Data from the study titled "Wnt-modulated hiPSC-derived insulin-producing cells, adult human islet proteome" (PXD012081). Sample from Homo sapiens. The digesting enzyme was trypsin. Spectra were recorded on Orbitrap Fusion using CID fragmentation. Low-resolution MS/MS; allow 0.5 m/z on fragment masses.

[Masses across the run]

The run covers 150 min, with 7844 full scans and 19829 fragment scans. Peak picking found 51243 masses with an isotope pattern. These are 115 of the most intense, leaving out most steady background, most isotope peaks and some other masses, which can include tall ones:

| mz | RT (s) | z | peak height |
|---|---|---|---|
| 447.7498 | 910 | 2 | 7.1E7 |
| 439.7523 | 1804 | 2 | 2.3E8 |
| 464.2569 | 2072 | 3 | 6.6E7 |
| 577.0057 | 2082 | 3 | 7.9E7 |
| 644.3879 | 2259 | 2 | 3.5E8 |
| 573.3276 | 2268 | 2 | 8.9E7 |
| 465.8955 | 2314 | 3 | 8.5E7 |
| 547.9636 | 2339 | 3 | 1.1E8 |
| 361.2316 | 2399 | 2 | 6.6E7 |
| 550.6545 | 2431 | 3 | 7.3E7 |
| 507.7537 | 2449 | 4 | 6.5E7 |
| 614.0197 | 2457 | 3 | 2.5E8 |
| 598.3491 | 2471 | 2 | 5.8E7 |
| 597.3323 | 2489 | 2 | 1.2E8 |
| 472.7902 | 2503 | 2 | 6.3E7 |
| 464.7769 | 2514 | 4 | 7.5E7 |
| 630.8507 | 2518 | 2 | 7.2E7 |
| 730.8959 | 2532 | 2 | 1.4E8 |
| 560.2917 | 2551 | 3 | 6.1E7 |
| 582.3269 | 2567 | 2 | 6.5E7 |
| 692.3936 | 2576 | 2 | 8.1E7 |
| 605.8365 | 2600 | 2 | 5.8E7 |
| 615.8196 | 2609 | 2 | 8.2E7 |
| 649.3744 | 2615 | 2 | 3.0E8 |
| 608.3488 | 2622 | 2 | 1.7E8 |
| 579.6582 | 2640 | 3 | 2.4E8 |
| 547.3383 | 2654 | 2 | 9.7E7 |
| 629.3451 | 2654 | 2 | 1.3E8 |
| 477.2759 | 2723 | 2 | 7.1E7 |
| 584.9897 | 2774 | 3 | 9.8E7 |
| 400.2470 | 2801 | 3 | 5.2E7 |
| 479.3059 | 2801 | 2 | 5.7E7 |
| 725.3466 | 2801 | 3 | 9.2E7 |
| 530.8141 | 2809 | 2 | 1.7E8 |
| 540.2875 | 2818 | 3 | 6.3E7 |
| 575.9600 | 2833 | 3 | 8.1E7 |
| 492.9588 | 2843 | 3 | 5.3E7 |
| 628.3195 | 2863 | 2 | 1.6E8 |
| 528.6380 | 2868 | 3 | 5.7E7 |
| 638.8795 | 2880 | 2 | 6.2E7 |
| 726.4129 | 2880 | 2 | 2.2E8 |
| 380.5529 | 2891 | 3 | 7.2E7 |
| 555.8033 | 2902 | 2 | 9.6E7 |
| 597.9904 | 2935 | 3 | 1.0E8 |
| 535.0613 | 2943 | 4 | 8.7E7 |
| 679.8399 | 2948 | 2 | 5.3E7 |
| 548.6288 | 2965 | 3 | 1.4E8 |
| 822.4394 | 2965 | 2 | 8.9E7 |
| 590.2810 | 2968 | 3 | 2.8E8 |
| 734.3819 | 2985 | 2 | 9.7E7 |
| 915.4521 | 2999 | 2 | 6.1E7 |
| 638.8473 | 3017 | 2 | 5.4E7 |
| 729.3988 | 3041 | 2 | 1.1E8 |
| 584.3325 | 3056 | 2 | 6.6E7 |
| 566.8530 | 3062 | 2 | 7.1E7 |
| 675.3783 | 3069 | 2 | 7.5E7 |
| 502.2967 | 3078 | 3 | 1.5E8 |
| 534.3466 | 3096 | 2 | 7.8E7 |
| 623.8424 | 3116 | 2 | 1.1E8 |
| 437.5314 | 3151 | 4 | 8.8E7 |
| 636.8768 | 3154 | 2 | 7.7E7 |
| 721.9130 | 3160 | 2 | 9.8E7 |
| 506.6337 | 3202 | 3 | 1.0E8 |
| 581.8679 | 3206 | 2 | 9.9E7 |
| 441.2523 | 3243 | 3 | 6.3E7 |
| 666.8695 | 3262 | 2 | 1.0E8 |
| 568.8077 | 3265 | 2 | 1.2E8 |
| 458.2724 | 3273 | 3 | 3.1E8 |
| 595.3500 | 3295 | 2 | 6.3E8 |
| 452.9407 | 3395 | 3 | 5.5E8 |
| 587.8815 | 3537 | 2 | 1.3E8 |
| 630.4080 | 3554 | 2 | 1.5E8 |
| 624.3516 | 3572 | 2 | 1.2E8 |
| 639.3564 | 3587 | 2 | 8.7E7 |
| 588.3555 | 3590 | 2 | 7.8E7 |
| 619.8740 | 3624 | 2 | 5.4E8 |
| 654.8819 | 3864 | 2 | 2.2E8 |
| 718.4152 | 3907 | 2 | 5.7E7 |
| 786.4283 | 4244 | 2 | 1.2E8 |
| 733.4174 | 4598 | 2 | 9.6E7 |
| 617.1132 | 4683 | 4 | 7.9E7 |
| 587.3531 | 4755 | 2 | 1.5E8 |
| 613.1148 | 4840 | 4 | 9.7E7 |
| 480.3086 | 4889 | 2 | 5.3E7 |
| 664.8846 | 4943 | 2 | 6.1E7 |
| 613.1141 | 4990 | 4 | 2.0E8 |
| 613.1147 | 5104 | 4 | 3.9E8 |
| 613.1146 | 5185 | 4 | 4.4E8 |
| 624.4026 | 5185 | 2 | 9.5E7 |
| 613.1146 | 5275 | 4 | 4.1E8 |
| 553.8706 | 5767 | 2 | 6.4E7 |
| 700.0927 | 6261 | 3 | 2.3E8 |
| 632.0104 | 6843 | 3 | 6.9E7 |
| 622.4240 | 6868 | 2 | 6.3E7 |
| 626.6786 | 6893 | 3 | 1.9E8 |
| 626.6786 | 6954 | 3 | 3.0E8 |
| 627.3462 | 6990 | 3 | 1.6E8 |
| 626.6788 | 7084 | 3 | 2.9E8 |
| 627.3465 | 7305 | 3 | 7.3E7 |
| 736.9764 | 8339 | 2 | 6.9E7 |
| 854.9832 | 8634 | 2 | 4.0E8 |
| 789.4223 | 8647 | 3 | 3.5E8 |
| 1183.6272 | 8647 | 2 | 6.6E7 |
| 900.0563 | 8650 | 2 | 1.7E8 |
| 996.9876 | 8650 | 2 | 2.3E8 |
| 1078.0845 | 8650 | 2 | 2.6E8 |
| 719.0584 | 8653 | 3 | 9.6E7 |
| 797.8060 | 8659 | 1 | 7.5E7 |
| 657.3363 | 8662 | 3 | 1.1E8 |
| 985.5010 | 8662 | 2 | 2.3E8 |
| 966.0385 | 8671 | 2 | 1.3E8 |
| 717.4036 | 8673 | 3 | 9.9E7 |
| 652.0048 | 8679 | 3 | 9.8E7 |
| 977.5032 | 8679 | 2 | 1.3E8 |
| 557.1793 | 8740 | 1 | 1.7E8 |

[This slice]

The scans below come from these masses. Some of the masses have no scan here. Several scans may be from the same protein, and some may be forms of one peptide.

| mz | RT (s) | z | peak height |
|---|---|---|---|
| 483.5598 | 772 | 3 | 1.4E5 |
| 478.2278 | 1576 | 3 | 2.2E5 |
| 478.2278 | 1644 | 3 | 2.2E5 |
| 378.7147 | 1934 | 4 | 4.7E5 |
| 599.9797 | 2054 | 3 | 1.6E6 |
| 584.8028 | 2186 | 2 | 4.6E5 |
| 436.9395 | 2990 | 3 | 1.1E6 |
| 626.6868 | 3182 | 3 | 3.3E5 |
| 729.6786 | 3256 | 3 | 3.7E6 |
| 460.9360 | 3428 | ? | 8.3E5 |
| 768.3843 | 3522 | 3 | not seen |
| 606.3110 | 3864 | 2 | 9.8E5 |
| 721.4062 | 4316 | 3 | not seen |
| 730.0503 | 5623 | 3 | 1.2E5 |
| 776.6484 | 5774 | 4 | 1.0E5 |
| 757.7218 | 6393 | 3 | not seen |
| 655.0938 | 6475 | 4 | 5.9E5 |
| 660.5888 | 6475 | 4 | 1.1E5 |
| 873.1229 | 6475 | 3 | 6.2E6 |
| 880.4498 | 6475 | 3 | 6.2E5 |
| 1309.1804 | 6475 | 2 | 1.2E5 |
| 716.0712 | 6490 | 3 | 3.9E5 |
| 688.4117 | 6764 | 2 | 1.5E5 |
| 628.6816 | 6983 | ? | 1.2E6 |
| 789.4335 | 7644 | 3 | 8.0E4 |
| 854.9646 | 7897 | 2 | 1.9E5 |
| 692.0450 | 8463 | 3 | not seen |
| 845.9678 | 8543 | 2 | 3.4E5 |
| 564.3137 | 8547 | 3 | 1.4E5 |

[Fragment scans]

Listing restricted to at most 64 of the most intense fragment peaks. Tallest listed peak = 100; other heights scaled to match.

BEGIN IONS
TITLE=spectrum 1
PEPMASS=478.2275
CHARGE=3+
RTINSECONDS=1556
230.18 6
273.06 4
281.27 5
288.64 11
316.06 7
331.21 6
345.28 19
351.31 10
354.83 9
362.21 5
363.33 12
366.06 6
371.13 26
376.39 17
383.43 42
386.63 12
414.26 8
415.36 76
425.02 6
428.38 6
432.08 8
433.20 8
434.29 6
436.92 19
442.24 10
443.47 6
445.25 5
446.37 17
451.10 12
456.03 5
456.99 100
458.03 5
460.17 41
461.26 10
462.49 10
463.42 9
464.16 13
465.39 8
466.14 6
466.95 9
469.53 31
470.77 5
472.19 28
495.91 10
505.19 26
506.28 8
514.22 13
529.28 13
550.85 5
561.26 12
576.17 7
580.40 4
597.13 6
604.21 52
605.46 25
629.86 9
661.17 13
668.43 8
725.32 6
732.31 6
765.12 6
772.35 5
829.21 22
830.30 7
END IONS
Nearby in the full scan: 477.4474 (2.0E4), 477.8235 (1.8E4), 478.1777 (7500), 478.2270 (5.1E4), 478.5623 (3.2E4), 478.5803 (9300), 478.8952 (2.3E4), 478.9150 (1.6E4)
Peak labels:
383.43: y3 +HAR
514.22: y4 +M
661.17: y5 +M(+15.99)
331.21: y5++
732.31: y6 +A
829.21: y7 +P
415.36: y7++
345.28: b1 +(+229.16)-D
505.19: b2 +C(+57.02)
604.21: b3 +V
772.35: b5 +PA
386.63: b5++
460.17: b6++ +M(+15.99)
629.86: b9++ +MHA
576.17: a3
506.28: b2 13C
830.30: y7 13C
Candidates: {"(+229.16)-DC(+57.02)VPAM(+15.99)MHAR": "confident, 98%"}

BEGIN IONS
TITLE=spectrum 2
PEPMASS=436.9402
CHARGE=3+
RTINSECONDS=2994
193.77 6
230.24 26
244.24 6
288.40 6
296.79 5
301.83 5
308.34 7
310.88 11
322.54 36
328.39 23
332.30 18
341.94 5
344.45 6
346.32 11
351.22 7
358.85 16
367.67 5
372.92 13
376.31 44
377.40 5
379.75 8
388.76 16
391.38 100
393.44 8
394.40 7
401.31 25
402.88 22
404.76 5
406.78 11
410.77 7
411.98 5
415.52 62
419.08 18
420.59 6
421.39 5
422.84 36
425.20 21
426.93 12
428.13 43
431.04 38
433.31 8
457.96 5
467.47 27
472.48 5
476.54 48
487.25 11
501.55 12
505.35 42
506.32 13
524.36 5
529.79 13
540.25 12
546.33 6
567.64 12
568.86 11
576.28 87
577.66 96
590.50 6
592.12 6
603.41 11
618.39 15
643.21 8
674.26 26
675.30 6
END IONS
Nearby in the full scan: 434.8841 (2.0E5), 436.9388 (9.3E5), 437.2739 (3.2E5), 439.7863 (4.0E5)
Peak labels:
376.31: y1 +K(+229.16)
505.35: y2 +E
618.39: y3 +L
388.76: y5++ +SA
310.88: b3++ +(+229.16)-RFS
346.32: b4++ +A
402.88: b5++ +L
467.47: b6++ +E
487.25: y2-H2O
603.41: b3-NH3
431.04: parent-H2O+++
377.40: y1 13C
506.32: y2 13C
Candidates: {"(+229.16)-RFSALEK(+229.16)": "confident, 99%"}

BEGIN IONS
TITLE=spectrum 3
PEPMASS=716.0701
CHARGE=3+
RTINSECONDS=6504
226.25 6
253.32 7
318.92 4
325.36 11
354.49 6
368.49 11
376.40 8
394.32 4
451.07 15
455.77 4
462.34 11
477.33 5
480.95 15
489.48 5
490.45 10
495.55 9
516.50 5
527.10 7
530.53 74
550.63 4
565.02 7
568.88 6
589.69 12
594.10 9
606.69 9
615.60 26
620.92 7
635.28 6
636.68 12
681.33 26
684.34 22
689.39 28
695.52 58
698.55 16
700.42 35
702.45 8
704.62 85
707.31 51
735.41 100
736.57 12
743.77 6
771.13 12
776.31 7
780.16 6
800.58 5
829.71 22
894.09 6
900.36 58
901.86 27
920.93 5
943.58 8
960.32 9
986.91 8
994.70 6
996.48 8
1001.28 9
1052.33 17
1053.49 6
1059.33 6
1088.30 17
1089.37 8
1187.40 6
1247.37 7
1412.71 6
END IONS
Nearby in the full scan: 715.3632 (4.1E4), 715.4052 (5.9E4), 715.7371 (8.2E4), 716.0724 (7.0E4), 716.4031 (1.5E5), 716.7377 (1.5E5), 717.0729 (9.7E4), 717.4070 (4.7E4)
Peak labels: none made
Candidates: not identified

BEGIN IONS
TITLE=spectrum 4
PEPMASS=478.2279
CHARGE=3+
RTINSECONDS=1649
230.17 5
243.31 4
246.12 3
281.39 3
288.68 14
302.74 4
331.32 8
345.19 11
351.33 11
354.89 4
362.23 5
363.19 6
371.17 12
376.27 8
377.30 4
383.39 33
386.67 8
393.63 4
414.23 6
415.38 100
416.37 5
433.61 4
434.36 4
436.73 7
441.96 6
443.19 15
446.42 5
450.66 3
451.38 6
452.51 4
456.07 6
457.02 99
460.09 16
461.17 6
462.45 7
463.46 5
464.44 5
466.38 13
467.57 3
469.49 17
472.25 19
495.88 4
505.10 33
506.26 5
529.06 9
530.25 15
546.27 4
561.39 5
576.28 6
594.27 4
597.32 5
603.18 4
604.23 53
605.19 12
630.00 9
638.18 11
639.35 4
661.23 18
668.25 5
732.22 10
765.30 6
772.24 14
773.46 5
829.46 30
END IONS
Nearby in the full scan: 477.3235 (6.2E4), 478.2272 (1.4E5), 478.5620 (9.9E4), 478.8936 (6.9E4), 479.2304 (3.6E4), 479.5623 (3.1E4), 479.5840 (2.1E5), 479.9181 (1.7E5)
Same precursor as scan 1, but 2 min later. A modification may sit on another residue here, which would move the fragments between the two sites. The peaks in common include that scan's b5, b9++, y3, y5, y5++, y6, y7 and y7++.
Peak labels:
246.12: y2 +AR
383.39: y3 +H
530.25: y4 +M(+15.99)
661.23: y5 +M
331.32: y5++
732.22: y6 +A
829.46: y7 +P
415.38: y7++
345.19: b1 +(+229.16)-D
505.10: b2 +C(+57.02)
604.23: b3 +V
351.33: b4++ +P
772.24: b5 +A
594.27: b8++ +MM(+15.99)H
630.00: b9++ +A
443.19: b6-H2O++
576.28: a3
472.25: parent-H2O+++
506.26: b2 13C
605.19: b3 13C
Candidates: {"(+229.16)-DC(+57.02)VPAMM(+15.99)HAR": "probable, 85%", "(+229.16)-DC(+57.02)VPAM(+15.99)MHAR": "unlikely, 15%"}

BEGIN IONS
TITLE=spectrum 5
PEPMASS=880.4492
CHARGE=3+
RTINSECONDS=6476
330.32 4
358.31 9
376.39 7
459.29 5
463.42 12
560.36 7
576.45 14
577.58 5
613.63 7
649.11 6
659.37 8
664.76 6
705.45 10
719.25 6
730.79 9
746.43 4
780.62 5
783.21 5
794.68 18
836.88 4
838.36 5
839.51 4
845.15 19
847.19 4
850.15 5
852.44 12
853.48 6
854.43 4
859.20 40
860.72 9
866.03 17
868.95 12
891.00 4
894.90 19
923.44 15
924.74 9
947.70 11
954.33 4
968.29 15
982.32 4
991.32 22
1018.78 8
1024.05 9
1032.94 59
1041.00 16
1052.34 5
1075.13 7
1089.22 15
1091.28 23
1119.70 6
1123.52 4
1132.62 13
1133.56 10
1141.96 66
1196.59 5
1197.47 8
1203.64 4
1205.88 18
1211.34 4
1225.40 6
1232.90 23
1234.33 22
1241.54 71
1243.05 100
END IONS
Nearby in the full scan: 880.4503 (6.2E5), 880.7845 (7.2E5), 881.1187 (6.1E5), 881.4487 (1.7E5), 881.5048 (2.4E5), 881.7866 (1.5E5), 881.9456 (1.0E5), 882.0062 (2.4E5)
Peak labels:
376.39: y1 +K(+229.16)
463.42: y2 +S
576.45: y3 +I
705.45: y4 +E
852.44: y5 +F
923.44: y6 +A
847.19: y12++
991.32: y15++ +SNS
1041.00: y16++ +V
1091.28: y17++ +T
1141.96: y18++ +T
459.29: b2 +(+229.16)-QT
560.36: b3 +T
659.37: b4 +V
746.43: b5 +S
860.72: b6 +N
1203.64: b9 +SQQ
859.20: b13++
894.90: b14++ +A
968.29: b15++ +F
1032.94: b16++ +E
1089.22: b17++ +I
1123.52: b18-H2O++
358.31: b1 or y1-H2O
947.70: y14++ or b7
1132.62: b18++ or y18-H2O++
577.58: y3 13C
853.48: y5 13C
Candidates: {"(+229.16)-QTTVSNSQQAYQEAFEISK(+229.16) with a sodium ion in place of a proton (+21.982 Da) (unlocalised)": "probable, 90%"}

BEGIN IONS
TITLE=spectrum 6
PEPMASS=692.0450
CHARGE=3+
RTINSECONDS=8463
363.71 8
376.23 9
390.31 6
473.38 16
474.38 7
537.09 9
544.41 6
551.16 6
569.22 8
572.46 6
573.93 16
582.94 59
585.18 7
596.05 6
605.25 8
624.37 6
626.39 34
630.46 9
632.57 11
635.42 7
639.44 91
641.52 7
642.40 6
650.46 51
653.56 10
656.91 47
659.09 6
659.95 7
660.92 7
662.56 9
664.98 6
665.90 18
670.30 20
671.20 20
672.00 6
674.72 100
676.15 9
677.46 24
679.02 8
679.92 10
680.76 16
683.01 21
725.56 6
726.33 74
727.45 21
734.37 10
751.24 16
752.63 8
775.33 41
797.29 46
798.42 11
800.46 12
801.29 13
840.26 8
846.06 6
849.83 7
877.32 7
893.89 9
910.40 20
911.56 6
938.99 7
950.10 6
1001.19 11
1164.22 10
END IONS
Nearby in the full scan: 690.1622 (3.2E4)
Peak labels:
726.33: y6
363.71: y6++
797.29: y7 +A
910.40: y8 +I
537.09: y9++ +Y
650.46: y11++ +PE
775.33: b5
1001.19: b7 +PE
582.94: b8++ +Y
639.44: b9++ +I
674.72: b10++ +A
893.89: b14++
800.46: y14-H2O++
573.93: b8-H2O++
630.46: b9-H2O++
665.90: b10-H2O++
727.45: y6 13C
798.42: y7 13C
911.56: y8 13C
Candidates: {"(+229.16)-QVC(+57.02)GTPEYIAPEVILR": "probable, 90%"}

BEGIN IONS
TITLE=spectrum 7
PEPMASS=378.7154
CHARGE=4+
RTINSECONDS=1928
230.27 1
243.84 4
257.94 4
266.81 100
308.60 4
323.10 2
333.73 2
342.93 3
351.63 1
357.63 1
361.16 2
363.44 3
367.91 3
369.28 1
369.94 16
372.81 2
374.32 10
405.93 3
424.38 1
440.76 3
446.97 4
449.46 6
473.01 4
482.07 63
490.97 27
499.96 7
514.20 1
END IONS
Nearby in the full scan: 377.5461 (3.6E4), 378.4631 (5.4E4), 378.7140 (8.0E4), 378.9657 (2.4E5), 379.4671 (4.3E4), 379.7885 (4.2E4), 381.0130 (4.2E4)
Peak labels:
266.81: y2++ +K(+229.16)R
405.93: y4++ +YD
449.46: y5++ +S
499.96: y6++ +T
482.07: b6-H2O++
490.97: b6++ or y6-H2O++
374.32: parent-H2O++++
Candidates: {"(+229.16)-FHTSYDK(+229.16)R": "probable, 95%"}

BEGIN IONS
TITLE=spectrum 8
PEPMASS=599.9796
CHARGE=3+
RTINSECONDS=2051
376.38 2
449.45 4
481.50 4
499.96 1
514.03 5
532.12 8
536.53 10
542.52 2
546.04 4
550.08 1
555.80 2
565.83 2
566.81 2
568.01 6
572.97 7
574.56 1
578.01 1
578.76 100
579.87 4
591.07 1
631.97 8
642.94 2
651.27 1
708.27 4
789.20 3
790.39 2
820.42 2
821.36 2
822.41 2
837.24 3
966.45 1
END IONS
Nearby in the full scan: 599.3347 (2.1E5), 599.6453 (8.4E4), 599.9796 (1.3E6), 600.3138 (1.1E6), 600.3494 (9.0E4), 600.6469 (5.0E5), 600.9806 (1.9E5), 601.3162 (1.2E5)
Peak labels:
376.38: y1 +K(+229.16)
708.27: y4 +GDC(+57.02)
837.24: y5 +E
481.50: b6++
546.04: b7++ +E
631.97: b9++ +GD
532.12: y7-NH3++
536.53: y2 or b7-H2O++
Candidates: {"(+229.16)-RM(+15.99)SVIEEGDC(+57.02)K(+229.16)": "confident, 99%"}

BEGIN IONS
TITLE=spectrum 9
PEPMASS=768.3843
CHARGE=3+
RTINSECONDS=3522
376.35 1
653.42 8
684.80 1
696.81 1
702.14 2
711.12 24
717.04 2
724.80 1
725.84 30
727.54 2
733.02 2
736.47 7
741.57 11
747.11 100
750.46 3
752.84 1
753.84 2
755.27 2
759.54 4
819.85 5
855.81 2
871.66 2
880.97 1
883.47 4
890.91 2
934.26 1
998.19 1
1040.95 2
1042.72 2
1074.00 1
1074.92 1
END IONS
Peak labels:
736.47: y5
883.47: y6 +M(+15.99)
711.12: b10++
819.85: b12++ +M(+15.99)A
653.42: b4-H2O or b9++
Candidates: {"(+229.16)-LAEQAERYDDM(+15.99)AAAM(+15.99)K(+229.16)": "likely, 65%", "(+229.16)-LAEQAERYDDM(+15.99)ASAMK(+229.16)": "unlikely, 35%"}

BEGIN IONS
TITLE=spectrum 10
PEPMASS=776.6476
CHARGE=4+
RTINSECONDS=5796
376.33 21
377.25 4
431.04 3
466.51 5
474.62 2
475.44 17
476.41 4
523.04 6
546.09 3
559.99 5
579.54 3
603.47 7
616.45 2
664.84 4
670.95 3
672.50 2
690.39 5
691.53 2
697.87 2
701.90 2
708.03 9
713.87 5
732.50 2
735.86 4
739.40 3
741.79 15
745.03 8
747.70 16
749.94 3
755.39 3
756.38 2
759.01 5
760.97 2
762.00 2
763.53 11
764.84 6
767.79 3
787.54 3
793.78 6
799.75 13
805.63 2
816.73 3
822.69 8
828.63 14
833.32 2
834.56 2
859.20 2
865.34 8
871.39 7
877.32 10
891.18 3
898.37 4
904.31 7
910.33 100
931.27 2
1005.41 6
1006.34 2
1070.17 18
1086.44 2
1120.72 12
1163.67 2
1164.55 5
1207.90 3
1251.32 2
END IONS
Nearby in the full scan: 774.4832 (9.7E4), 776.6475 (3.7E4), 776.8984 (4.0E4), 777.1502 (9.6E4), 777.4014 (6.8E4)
Peak labels:
376.33: y1 +K(+229.16)
475.44: y2 +V
603.47: y3 +Q
891.18: b15++
1070.17: b18++ +QTE
1120.72: b19++ +T
910.33: b24+++
377.25: y1 13C
476.41: y2 13C
Candidates: {"(+229.16)-C(+57.02)SLQAAAILDANDAHQTETSSSQVK(+229.16)": "probable, 90%"}

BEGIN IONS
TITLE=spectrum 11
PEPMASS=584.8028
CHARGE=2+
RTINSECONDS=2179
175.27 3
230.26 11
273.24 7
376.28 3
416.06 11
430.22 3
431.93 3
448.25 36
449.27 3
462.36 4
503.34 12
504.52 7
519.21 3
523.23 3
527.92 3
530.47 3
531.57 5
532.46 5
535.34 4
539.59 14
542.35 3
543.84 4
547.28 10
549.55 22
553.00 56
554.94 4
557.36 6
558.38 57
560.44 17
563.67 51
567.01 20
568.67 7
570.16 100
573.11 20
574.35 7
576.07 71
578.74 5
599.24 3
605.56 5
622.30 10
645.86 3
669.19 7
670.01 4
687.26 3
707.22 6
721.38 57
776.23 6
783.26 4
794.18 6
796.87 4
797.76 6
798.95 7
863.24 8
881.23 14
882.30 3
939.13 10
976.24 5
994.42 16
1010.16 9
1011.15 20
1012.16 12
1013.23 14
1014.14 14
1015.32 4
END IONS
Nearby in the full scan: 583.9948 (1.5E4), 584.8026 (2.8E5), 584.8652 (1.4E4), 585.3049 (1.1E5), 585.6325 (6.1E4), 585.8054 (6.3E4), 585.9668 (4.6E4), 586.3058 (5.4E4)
Peak labels:
175.27: y1 +R
448.25: y3 +C(+57.02)I
558.38: b3 +(+229.16)-QAE
721.38: b4 +Y
881.23: b5 +C(+57.02)
994.42: b6 +I
430.22: y3-H2O
863.24: b5-H2O
576.07: parent-H2O++
449.27: y3 13C
882.30: b5 13C
Candidates: {"(+229.16)-QAEYC(+57.02)IR": "likely, 70%", "anything else": "unlikely, 30%"}

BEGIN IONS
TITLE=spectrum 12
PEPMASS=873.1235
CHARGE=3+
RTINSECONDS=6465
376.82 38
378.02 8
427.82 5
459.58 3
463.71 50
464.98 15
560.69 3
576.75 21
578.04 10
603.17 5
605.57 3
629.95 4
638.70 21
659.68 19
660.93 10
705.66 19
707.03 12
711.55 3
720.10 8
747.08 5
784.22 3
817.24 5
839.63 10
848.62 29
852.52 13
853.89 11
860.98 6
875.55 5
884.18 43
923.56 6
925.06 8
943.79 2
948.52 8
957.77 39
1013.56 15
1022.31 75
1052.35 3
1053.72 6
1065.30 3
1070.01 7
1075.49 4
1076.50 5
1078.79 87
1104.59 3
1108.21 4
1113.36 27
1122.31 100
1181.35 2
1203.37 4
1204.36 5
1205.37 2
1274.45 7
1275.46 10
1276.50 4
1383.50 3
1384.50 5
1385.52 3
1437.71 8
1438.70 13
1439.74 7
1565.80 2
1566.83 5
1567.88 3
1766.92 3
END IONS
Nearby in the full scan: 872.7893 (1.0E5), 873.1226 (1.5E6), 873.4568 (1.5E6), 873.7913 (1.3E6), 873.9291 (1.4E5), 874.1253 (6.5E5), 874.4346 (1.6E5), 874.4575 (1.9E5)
Against scan 5, this peptide measures about 21.98 Da lighter. Recurring here: that scan's b2, b3, b4, y2, y3, y4 and y5.
Peak labels:
463.71: y2 +SK(+229.16)
576.75: y3 +I
705.66: y4 +E
852.52: y5 +F
459.58: b2 +(+229.16)-QT
560.69: b3 +T
659.68: b4 +V
Candidates: {"(+229.16)-QTTVSNSQQAYQEAFEISK(+229.16)": "confident, 99%"}

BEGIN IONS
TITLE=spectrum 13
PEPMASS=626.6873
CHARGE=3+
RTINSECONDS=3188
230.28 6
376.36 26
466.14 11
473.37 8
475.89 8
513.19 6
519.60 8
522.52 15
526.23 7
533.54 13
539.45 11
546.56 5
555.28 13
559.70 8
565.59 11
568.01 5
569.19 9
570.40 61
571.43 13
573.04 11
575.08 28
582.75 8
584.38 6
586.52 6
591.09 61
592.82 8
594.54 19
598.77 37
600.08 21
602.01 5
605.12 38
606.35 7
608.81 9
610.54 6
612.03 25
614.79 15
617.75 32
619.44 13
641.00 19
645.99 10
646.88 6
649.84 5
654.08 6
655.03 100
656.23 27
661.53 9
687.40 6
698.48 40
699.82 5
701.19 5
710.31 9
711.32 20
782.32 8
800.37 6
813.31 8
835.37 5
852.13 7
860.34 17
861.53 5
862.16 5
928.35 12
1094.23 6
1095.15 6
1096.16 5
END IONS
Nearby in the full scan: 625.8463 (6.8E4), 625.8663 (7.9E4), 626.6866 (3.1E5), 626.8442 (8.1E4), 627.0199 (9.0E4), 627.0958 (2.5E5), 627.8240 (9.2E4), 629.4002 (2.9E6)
Peak labels:
376.36: y1 +K(+229.16)
473.37: y2 +P
570.40: y3 +P
698.48: y5 +GA
813.31: y6 +D
475.89: y7++ +H
800.37: b5
928.35: b6 +Q
533.54: b7++ +H
591.09: b8++ +D
619.44: b9++ +G
655.03: b10++ +A
645.99: b10-H2O++
571.43: y3 13C
Candidates: {"(+229.16)-ELSLQQHDGAPPK(+229.16)": "confident, 99%"}

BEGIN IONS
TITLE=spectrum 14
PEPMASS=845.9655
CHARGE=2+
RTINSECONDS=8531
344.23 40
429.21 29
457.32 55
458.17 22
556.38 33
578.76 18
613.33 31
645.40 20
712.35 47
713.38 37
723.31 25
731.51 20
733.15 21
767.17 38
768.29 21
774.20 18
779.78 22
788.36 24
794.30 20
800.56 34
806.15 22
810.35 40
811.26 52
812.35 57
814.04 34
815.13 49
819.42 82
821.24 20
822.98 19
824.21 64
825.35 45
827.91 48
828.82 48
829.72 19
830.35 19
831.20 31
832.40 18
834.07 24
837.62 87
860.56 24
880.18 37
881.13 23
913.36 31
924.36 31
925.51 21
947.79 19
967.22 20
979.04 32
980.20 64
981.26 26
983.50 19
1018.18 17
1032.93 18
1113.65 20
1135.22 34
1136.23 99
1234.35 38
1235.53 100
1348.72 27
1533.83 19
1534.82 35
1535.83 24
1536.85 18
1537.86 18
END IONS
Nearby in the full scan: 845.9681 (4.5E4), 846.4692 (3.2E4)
Peak labels:
767.17: y6
880.18: y7 +L
1135.22: y10 +GVV
1234.35: y11 +V
344.23: b1 +(+229.16)-N
457.32: b2 +I
556.38: b3 +V
613.33: b4 +G
712.35: b5 +V
811.26: b6 +V
924.36: b7 +L
794.30: b6-NH3
429.21: a2
458.17: b2 13C
768.29: y6 13C
881.13: y7 13C
925.51: b7 13C
Candidates: {"(+229.16)-NIVGVVLGC(+57.02)NNFR": "confident, 99%"}

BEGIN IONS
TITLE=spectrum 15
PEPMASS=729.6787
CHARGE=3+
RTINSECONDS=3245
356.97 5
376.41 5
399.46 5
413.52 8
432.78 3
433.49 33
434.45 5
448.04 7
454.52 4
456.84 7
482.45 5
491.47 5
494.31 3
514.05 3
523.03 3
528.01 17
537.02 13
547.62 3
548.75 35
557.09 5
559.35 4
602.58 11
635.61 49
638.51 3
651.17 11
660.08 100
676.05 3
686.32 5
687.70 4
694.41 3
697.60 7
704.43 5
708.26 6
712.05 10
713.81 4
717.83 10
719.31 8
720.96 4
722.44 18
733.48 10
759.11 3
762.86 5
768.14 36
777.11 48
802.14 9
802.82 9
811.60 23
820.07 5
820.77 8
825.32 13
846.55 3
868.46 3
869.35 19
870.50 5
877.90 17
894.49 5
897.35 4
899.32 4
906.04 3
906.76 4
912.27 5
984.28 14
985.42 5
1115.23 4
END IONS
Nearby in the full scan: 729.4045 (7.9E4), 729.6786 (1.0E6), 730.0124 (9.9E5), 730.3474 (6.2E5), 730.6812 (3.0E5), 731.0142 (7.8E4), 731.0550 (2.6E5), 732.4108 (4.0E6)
Peak labels:
433.49: y2 +GK(+229.16)
635.61: y4 +SN(+0.98)
722.44: y5 +S
869.35: y6 +F
984.28: y7 +D
825.32: b6
413.52: b6++
537.02: b8++ +SC(+57.02)
602.58: b9++ +M
660.08: b10++ +D
733.48: b11++ +F
777.11: b12++ +S
877.90: b14++ +SN(+0.98)
704.43: y5-H2O
694.41: b5-H2O
894.49: b7-H2O
528.01: b8-H2O++
811.60: b13-H2O++
651.17: b10-H2O++ or b10-NH3++
434.45: y2 13C
870.50: y6 13C
985.42: y7 13C
Candidates: {"(+229.16)-SHSGNISC(+57.02)MDFSSN(+0.98)GK(+229.16)": "probable, 90%"}

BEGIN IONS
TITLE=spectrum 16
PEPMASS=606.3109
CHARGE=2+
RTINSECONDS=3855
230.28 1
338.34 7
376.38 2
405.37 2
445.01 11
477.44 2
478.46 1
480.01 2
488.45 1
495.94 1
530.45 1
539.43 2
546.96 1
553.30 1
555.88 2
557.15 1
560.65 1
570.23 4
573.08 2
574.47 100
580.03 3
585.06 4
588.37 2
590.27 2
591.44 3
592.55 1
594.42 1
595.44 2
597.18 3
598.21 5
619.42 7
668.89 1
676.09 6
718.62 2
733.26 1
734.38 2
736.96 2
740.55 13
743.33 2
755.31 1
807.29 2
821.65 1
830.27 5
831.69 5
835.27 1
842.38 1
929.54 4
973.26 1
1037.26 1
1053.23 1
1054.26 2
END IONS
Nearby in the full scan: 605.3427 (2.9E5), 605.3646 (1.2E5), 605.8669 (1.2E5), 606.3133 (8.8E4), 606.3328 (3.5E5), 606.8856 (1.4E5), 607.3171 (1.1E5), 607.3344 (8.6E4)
Peak labels:
405.37: y3 +VMR
591.44: y5 +GE
592.55: y5 13C
Candidates: {"(+229.16)-M(+15.99)LMGEVMR": "probable, 85%", "(+229.16)-MLM(+15.99)GEVMR": "unlikely, 10%"}

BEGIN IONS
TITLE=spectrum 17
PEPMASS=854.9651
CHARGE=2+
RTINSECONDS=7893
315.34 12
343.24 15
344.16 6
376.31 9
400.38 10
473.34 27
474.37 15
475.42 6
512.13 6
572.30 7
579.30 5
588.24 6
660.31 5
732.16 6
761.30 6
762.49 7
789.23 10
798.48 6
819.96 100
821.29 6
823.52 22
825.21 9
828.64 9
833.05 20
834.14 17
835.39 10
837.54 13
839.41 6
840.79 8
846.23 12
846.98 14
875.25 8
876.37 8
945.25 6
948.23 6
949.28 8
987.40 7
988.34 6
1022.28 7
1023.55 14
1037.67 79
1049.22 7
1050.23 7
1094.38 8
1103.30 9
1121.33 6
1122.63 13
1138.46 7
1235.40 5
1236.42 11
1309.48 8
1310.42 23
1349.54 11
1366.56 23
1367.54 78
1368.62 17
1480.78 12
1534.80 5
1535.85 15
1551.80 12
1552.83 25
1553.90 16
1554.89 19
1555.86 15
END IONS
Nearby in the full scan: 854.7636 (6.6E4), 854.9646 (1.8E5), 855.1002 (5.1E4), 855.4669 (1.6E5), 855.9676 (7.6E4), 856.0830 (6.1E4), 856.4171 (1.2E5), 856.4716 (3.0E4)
Peak labels:
588.24: y5
1309.48: y11
1366.56: y12 +G
343.24: b1 +(+229.16)-I
400.38: b2 +G
660.31: b4 +PY
761.30: b5 +T
875.25: b6 +N
1534.80: b12
1349.54: y12-NH3
315.34: a1
846.23: parent-H2O++
Candidates: {"(+229.16)-IGPYTNFVNIGER": "confident, 99%"}

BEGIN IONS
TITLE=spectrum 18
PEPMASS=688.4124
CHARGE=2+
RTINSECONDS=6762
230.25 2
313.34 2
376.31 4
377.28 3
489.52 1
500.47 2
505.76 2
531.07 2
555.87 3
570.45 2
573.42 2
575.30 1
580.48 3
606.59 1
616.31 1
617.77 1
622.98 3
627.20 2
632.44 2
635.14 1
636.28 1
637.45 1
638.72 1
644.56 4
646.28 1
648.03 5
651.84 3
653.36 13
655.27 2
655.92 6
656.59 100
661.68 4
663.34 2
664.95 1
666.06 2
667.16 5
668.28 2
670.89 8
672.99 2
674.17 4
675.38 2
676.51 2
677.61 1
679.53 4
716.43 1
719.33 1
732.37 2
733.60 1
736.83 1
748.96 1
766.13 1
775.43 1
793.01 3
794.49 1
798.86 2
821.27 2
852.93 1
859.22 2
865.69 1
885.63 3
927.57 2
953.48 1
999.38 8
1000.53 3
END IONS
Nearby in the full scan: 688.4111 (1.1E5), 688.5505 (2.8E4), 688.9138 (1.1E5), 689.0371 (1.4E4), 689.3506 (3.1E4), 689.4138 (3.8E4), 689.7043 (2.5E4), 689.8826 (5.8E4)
Peak labels:
376.31: y1 +K(+229.16)
732.37: y4 +GWL
999.38: y7 +PGI
644.56: b4
885.63: y6-NH3
679.53: parent-H2O++
Candidates: {"(+229.16)-M(+15.99)PGIGWLK(+229.16)": "probable, 90%"}

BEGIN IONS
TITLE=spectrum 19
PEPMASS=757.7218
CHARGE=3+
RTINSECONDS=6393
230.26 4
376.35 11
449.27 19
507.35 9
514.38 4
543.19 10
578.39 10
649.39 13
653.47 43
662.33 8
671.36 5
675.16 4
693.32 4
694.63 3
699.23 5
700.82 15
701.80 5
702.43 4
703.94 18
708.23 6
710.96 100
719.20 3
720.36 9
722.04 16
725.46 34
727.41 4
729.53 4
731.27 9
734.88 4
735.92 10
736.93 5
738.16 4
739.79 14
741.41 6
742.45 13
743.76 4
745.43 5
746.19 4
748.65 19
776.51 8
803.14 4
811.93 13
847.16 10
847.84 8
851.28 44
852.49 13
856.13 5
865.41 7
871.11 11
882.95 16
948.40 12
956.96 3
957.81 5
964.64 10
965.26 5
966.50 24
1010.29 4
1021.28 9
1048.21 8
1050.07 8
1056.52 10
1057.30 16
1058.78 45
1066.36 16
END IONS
Peak labels:
376.35: y1 +K(+229.16)
507.35: y2 +M
578.39: y3 +A
649.39: y4 +A
720.36: y5 +A
851.28: y6 +M
966.50: y7 +D
700.82: y10++ +RYD
965.26: y15++
543.19: b3 +(+229.16)-LAE
671.36: b4 +Q
742.45: b5 +A
514.38: b7++ +ER
653.47: b9++ +YD
710.96: b10++ +D
776.51: b11++ +M
811.93: b12++ +A
847.84: b13++ +A
882.95: b14++ +A
725.46: b5-NH3
948.40: b15++ or y7-H2O
Candidates: {"(+229.16)-LAEQAERYDDMAAAMK(+229.16)": "confident, 99%"}

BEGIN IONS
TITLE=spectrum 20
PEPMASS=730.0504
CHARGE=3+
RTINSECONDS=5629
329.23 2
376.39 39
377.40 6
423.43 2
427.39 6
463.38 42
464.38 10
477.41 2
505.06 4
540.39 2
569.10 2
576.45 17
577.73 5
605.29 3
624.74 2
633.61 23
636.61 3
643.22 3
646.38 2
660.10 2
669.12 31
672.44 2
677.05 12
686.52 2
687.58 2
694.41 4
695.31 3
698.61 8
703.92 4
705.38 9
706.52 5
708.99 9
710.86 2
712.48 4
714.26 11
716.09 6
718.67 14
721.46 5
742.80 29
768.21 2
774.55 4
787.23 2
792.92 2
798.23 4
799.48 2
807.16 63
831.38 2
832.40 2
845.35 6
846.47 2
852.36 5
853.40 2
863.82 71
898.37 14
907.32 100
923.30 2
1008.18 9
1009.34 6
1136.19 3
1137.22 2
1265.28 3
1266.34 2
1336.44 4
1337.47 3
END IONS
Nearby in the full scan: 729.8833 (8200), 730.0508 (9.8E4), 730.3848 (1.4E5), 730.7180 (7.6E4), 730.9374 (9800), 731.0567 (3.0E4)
Relative to scan 12, this peptide measures about 429.22 Da lighter. The peaks in common include that scan's y2, y3, y4 and y5.
Peak labels:
376.39: y1 +K(+229.16)
463.38: y2 +S
576.45: y3 +I
705.38: y4 +E
852.36: y5 +F
672.44: y9++
646.38: b4
774.55: b5 +Q
845.35: b6 +A
633.61: b9++ +YQE
1336.44: b10 +A
669.12: b10++
742.80: b11++ +F
807.16: b12++ +E
863.82: b13++ +I
907.32: b14++ +S
898.37: b14-H2O++ or b14-NH3++
377.40: y1 13C
464.38: y2 13C
706.52: y4 13C
846.47: b6 13C
853.40: y5 13C
1337.47: b10 13C
Candidates: {"(+229.16)-SNSQQAYQEAFEISK(+229.16)": "confident, 99%"}

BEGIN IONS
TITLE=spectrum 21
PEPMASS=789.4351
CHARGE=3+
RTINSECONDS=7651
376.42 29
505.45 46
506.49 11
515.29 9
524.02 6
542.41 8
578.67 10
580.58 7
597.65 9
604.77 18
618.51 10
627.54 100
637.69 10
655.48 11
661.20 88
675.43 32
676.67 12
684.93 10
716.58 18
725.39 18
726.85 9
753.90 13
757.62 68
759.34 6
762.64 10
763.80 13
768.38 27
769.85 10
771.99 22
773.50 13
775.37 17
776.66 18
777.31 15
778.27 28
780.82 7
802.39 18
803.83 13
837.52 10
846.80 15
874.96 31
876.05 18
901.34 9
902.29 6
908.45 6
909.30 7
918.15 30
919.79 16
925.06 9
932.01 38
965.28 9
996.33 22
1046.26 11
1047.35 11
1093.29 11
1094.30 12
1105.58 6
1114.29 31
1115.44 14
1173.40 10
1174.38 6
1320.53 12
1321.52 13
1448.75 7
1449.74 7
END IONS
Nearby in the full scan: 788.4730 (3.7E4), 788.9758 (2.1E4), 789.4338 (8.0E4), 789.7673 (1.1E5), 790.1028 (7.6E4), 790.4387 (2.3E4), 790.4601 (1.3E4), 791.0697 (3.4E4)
Peak labels:
376.42: y1 +K(+229.16)
505.45: y2 +E
618.51: y3 +L
675.43: y4 +G
524.02: y7++ +QQD
580.58: y8++ +L
637.69: y9++ +N
542.41: b3 +(+229.16)-AIQ
655.48: b4 +I
802.39: b5 +M(+15.99)
604.77: b8++ +YQN
1320.53: b9 +L
661.20: b9++
1448.75: b10 +Q
725.39: b10++
846.80: b12++ +QD
874.96: b13++ +G
996.33: b15++ +LE
773.50: y5-NH3
837.52: b12-H2O++
506.49: y2 13C
1449.74: b10 13C
Candidates: {"(+229.16)-AIQIM(+15.99)YQNLQQDGLEK(+229.16)": "confident, 99%"}

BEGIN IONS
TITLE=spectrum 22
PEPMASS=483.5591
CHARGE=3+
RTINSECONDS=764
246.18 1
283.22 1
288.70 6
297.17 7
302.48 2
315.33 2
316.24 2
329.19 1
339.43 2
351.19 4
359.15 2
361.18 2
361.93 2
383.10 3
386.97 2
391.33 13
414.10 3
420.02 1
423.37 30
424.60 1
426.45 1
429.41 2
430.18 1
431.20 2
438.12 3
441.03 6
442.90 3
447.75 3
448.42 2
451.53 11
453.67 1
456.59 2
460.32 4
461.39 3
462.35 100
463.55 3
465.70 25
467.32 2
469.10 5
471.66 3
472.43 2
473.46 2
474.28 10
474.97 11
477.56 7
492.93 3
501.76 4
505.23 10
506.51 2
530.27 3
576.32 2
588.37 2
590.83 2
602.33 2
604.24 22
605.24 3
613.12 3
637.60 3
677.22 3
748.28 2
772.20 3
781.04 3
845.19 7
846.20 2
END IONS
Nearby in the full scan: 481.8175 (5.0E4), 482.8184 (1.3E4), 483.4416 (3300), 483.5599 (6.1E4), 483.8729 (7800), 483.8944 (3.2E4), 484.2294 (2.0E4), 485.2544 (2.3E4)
Against scan 4, this peptide measures about 15.99 Da heavier. Shared peaks include that scan's b2, b3, b5, y3 and y4. Moved by the same mass, divided by the ion's charge: that scan's y5 to 677.22, y6 to 748.28, y7 to 845.19, y7++ to 423.37.
Peak labels:
383.10: y3 +HAR
530.27: y4 +M(+15.99)
677.22: y5 +M(+15.99)
748.28: y6 +A
845.19: y7 +P
423.37: y7++
505.23: b2 +(+229.16)-DC(+57.02)
604.24: b3 +V
772.20: b5 +PA
576.32: a3
605.24: b3 13C
846.20: y7 13C
Candidates: {"(+229.16)-DC(+57.02)VPAM(+15.99)M(+15.99)HAR": "confident, 99%"}

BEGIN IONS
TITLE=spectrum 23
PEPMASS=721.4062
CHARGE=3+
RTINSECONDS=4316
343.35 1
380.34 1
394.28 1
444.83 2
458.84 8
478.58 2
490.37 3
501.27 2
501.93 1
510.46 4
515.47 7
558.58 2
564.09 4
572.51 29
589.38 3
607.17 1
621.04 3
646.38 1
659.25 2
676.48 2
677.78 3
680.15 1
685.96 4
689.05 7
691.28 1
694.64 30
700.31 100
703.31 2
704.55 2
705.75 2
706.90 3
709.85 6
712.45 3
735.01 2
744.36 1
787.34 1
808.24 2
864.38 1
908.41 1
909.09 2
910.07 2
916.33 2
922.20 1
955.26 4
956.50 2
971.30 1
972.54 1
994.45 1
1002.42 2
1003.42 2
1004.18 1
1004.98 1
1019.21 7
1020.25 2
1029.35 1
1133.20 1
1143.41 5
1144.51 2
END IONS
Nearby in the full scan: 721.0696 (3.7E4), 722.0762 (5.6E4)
Peak labels:
1019.21: y9
458.84: b4++
1143.41: b6 +LN
572.51: b6++
677.78: b8++ +PN
1020.25: y9 13C
1144.51: b6 13C
Candidates: {"(+229.16)-K(+229.16)SLELNPNNSTAM(+15.99)LR": "confident, 99%"}

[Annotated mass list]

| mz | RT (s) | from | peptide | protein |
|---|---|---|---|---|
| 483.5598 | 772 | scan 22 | (+229.16)-DC(+57.02)VPAM(+15.99)M(+15.99)HAR | WASHC4 |
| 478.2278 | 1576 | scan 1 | (+229.16)-DC(+57.02)VPAM(+15.99)MHAR | WASHC4 |
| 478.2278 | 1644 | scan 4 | (+229.16)-DC(+57.02)VPAMM(+15.99)HAR (site uncertain) | WASHC4 |
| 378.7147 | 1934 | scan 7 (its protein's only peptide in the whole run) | (+229.16)-FHTSYDK(+229.16)R | PIP4K2A (rests on one peptide) |
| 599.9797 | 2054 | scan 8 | (+229.16)-RM(+15.99)SVIEEGDC(+57.02)K(+229.16) | PYGB |
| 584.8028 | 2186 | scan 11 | (+229.16)-QAEYC(+57.02)IR (uncertain) | ACTN3, if the peptide is right |
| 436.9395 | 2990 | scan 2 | (+229.16)-RFSALEK(+229.16) | GTF3C1 |
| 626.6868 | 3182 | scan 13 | (+229.16)-ELSLQQHDGAPPK(+229.16) | TTC28 |
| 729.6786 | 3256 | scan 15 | (+229.16)-SHSGNISC(+57.02)MDFSSN(+0.98)GK(+229.16) | TBL2 |
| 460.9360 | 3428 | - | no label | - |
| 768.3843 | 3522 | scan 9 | (+229.16)-LAEQAERYDDM(+15.99)AAAM(+15.99)K(+229.16) (uncertain) | YWHAB (or a close relative), if the peptide is right |
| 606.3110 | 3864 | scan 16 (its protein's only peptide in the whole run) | (+229.16)-M(+15.99)LMGEVMR (site uncertain) | ATP6V1D (rests on one peptide) |
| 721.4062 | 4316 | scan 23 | (+229.16)-K(+229.16)SLELNPNNSTAM(+15.99)LR | SUGT1 |
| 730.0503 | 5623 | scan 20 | (+229.16)-SNSQQAYQEAFEISK(+229.16) | YWHAB |
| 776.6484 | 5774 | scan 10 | (+229.16)-C(+57.02)SLQAAAILDANDAHQTETSSSQVK(+229.16) | SRP68 |
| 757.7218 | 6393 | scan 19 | (+229.16)-LAEQAERYDDMAAAMK(+229.16) | YWHAB (or a close relative) |
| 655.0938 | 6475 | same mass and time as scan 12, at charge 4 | (+229.16)-QTTVSNSQQAYQEAFEISK(+229.16) | YWHAB |
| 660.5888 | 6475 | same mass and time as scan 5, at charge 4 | (+229.16)-QTTVSNSQQAYQEAFEISK(+229.16), carrying a sodium ion in place of a proton (+21.982 Da) at an undetermined site | YWHAB |
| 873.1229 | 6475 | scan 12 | (+229.16)-QTTVSNSQQAYQEAFEISK(+229.16) | YWHAB |
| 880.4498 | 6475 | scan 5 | (+229.16)-QTTVSNSQQAYQEAFEISK(+229.16) and a sodium ion in place of a proton (+21.982 Da), position not fixed by the fragments | YWHAB |
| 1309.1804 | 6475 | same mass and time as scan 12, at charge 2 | (+229.16)-QTTVSNSQQAYQEAFEISK(+229.16) | YWHAB |
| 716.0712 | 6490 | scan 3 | no label | - |
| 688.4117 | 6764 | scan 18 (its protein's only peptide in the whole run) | (+229.16)-M(+15.99)PGIGWLK(+229.16) | ATCAY (rests on one peptide) |
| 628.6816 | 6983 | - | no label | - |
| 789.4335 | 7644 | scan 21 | (+229.16)-AIQIM(+15.99)YQNLQQDGLEK(+229.16) | CPQ |
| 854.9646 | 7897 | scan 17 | (+229.16)-IGPYTNFVNIGER | MTR |
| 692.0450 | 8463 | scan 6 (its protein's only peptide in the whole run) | (+229.16)-QVC(+57.02)GTPEYIAPEVILR | MAST4 (or a close relative) (rests on one peptide) |
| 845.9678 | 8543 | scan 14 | (+229.16)-NIVGVVLGC(+57.02)NNFR | MTR |
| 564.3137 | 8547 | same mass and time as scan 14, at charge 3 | (+229.16)-NIVGVVLGC(+57.02)NNFR | MTR |

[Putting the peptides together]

- Scans 5, 12, 19 and 20: 3 peptides of 14-3-3 protein beta/alpha (YWHAB, P31946). These scans cover residues 14-29 and 141-159 of its 246 residues. 1 of the peptides could also come from a close relative. Scan 9 may belong here too.
- Scans 14 and 17: 2 peptides of Methionine synthase (MTR, Q99707). These scans cover residues 365-377 and 790-802 of its 1265 residues.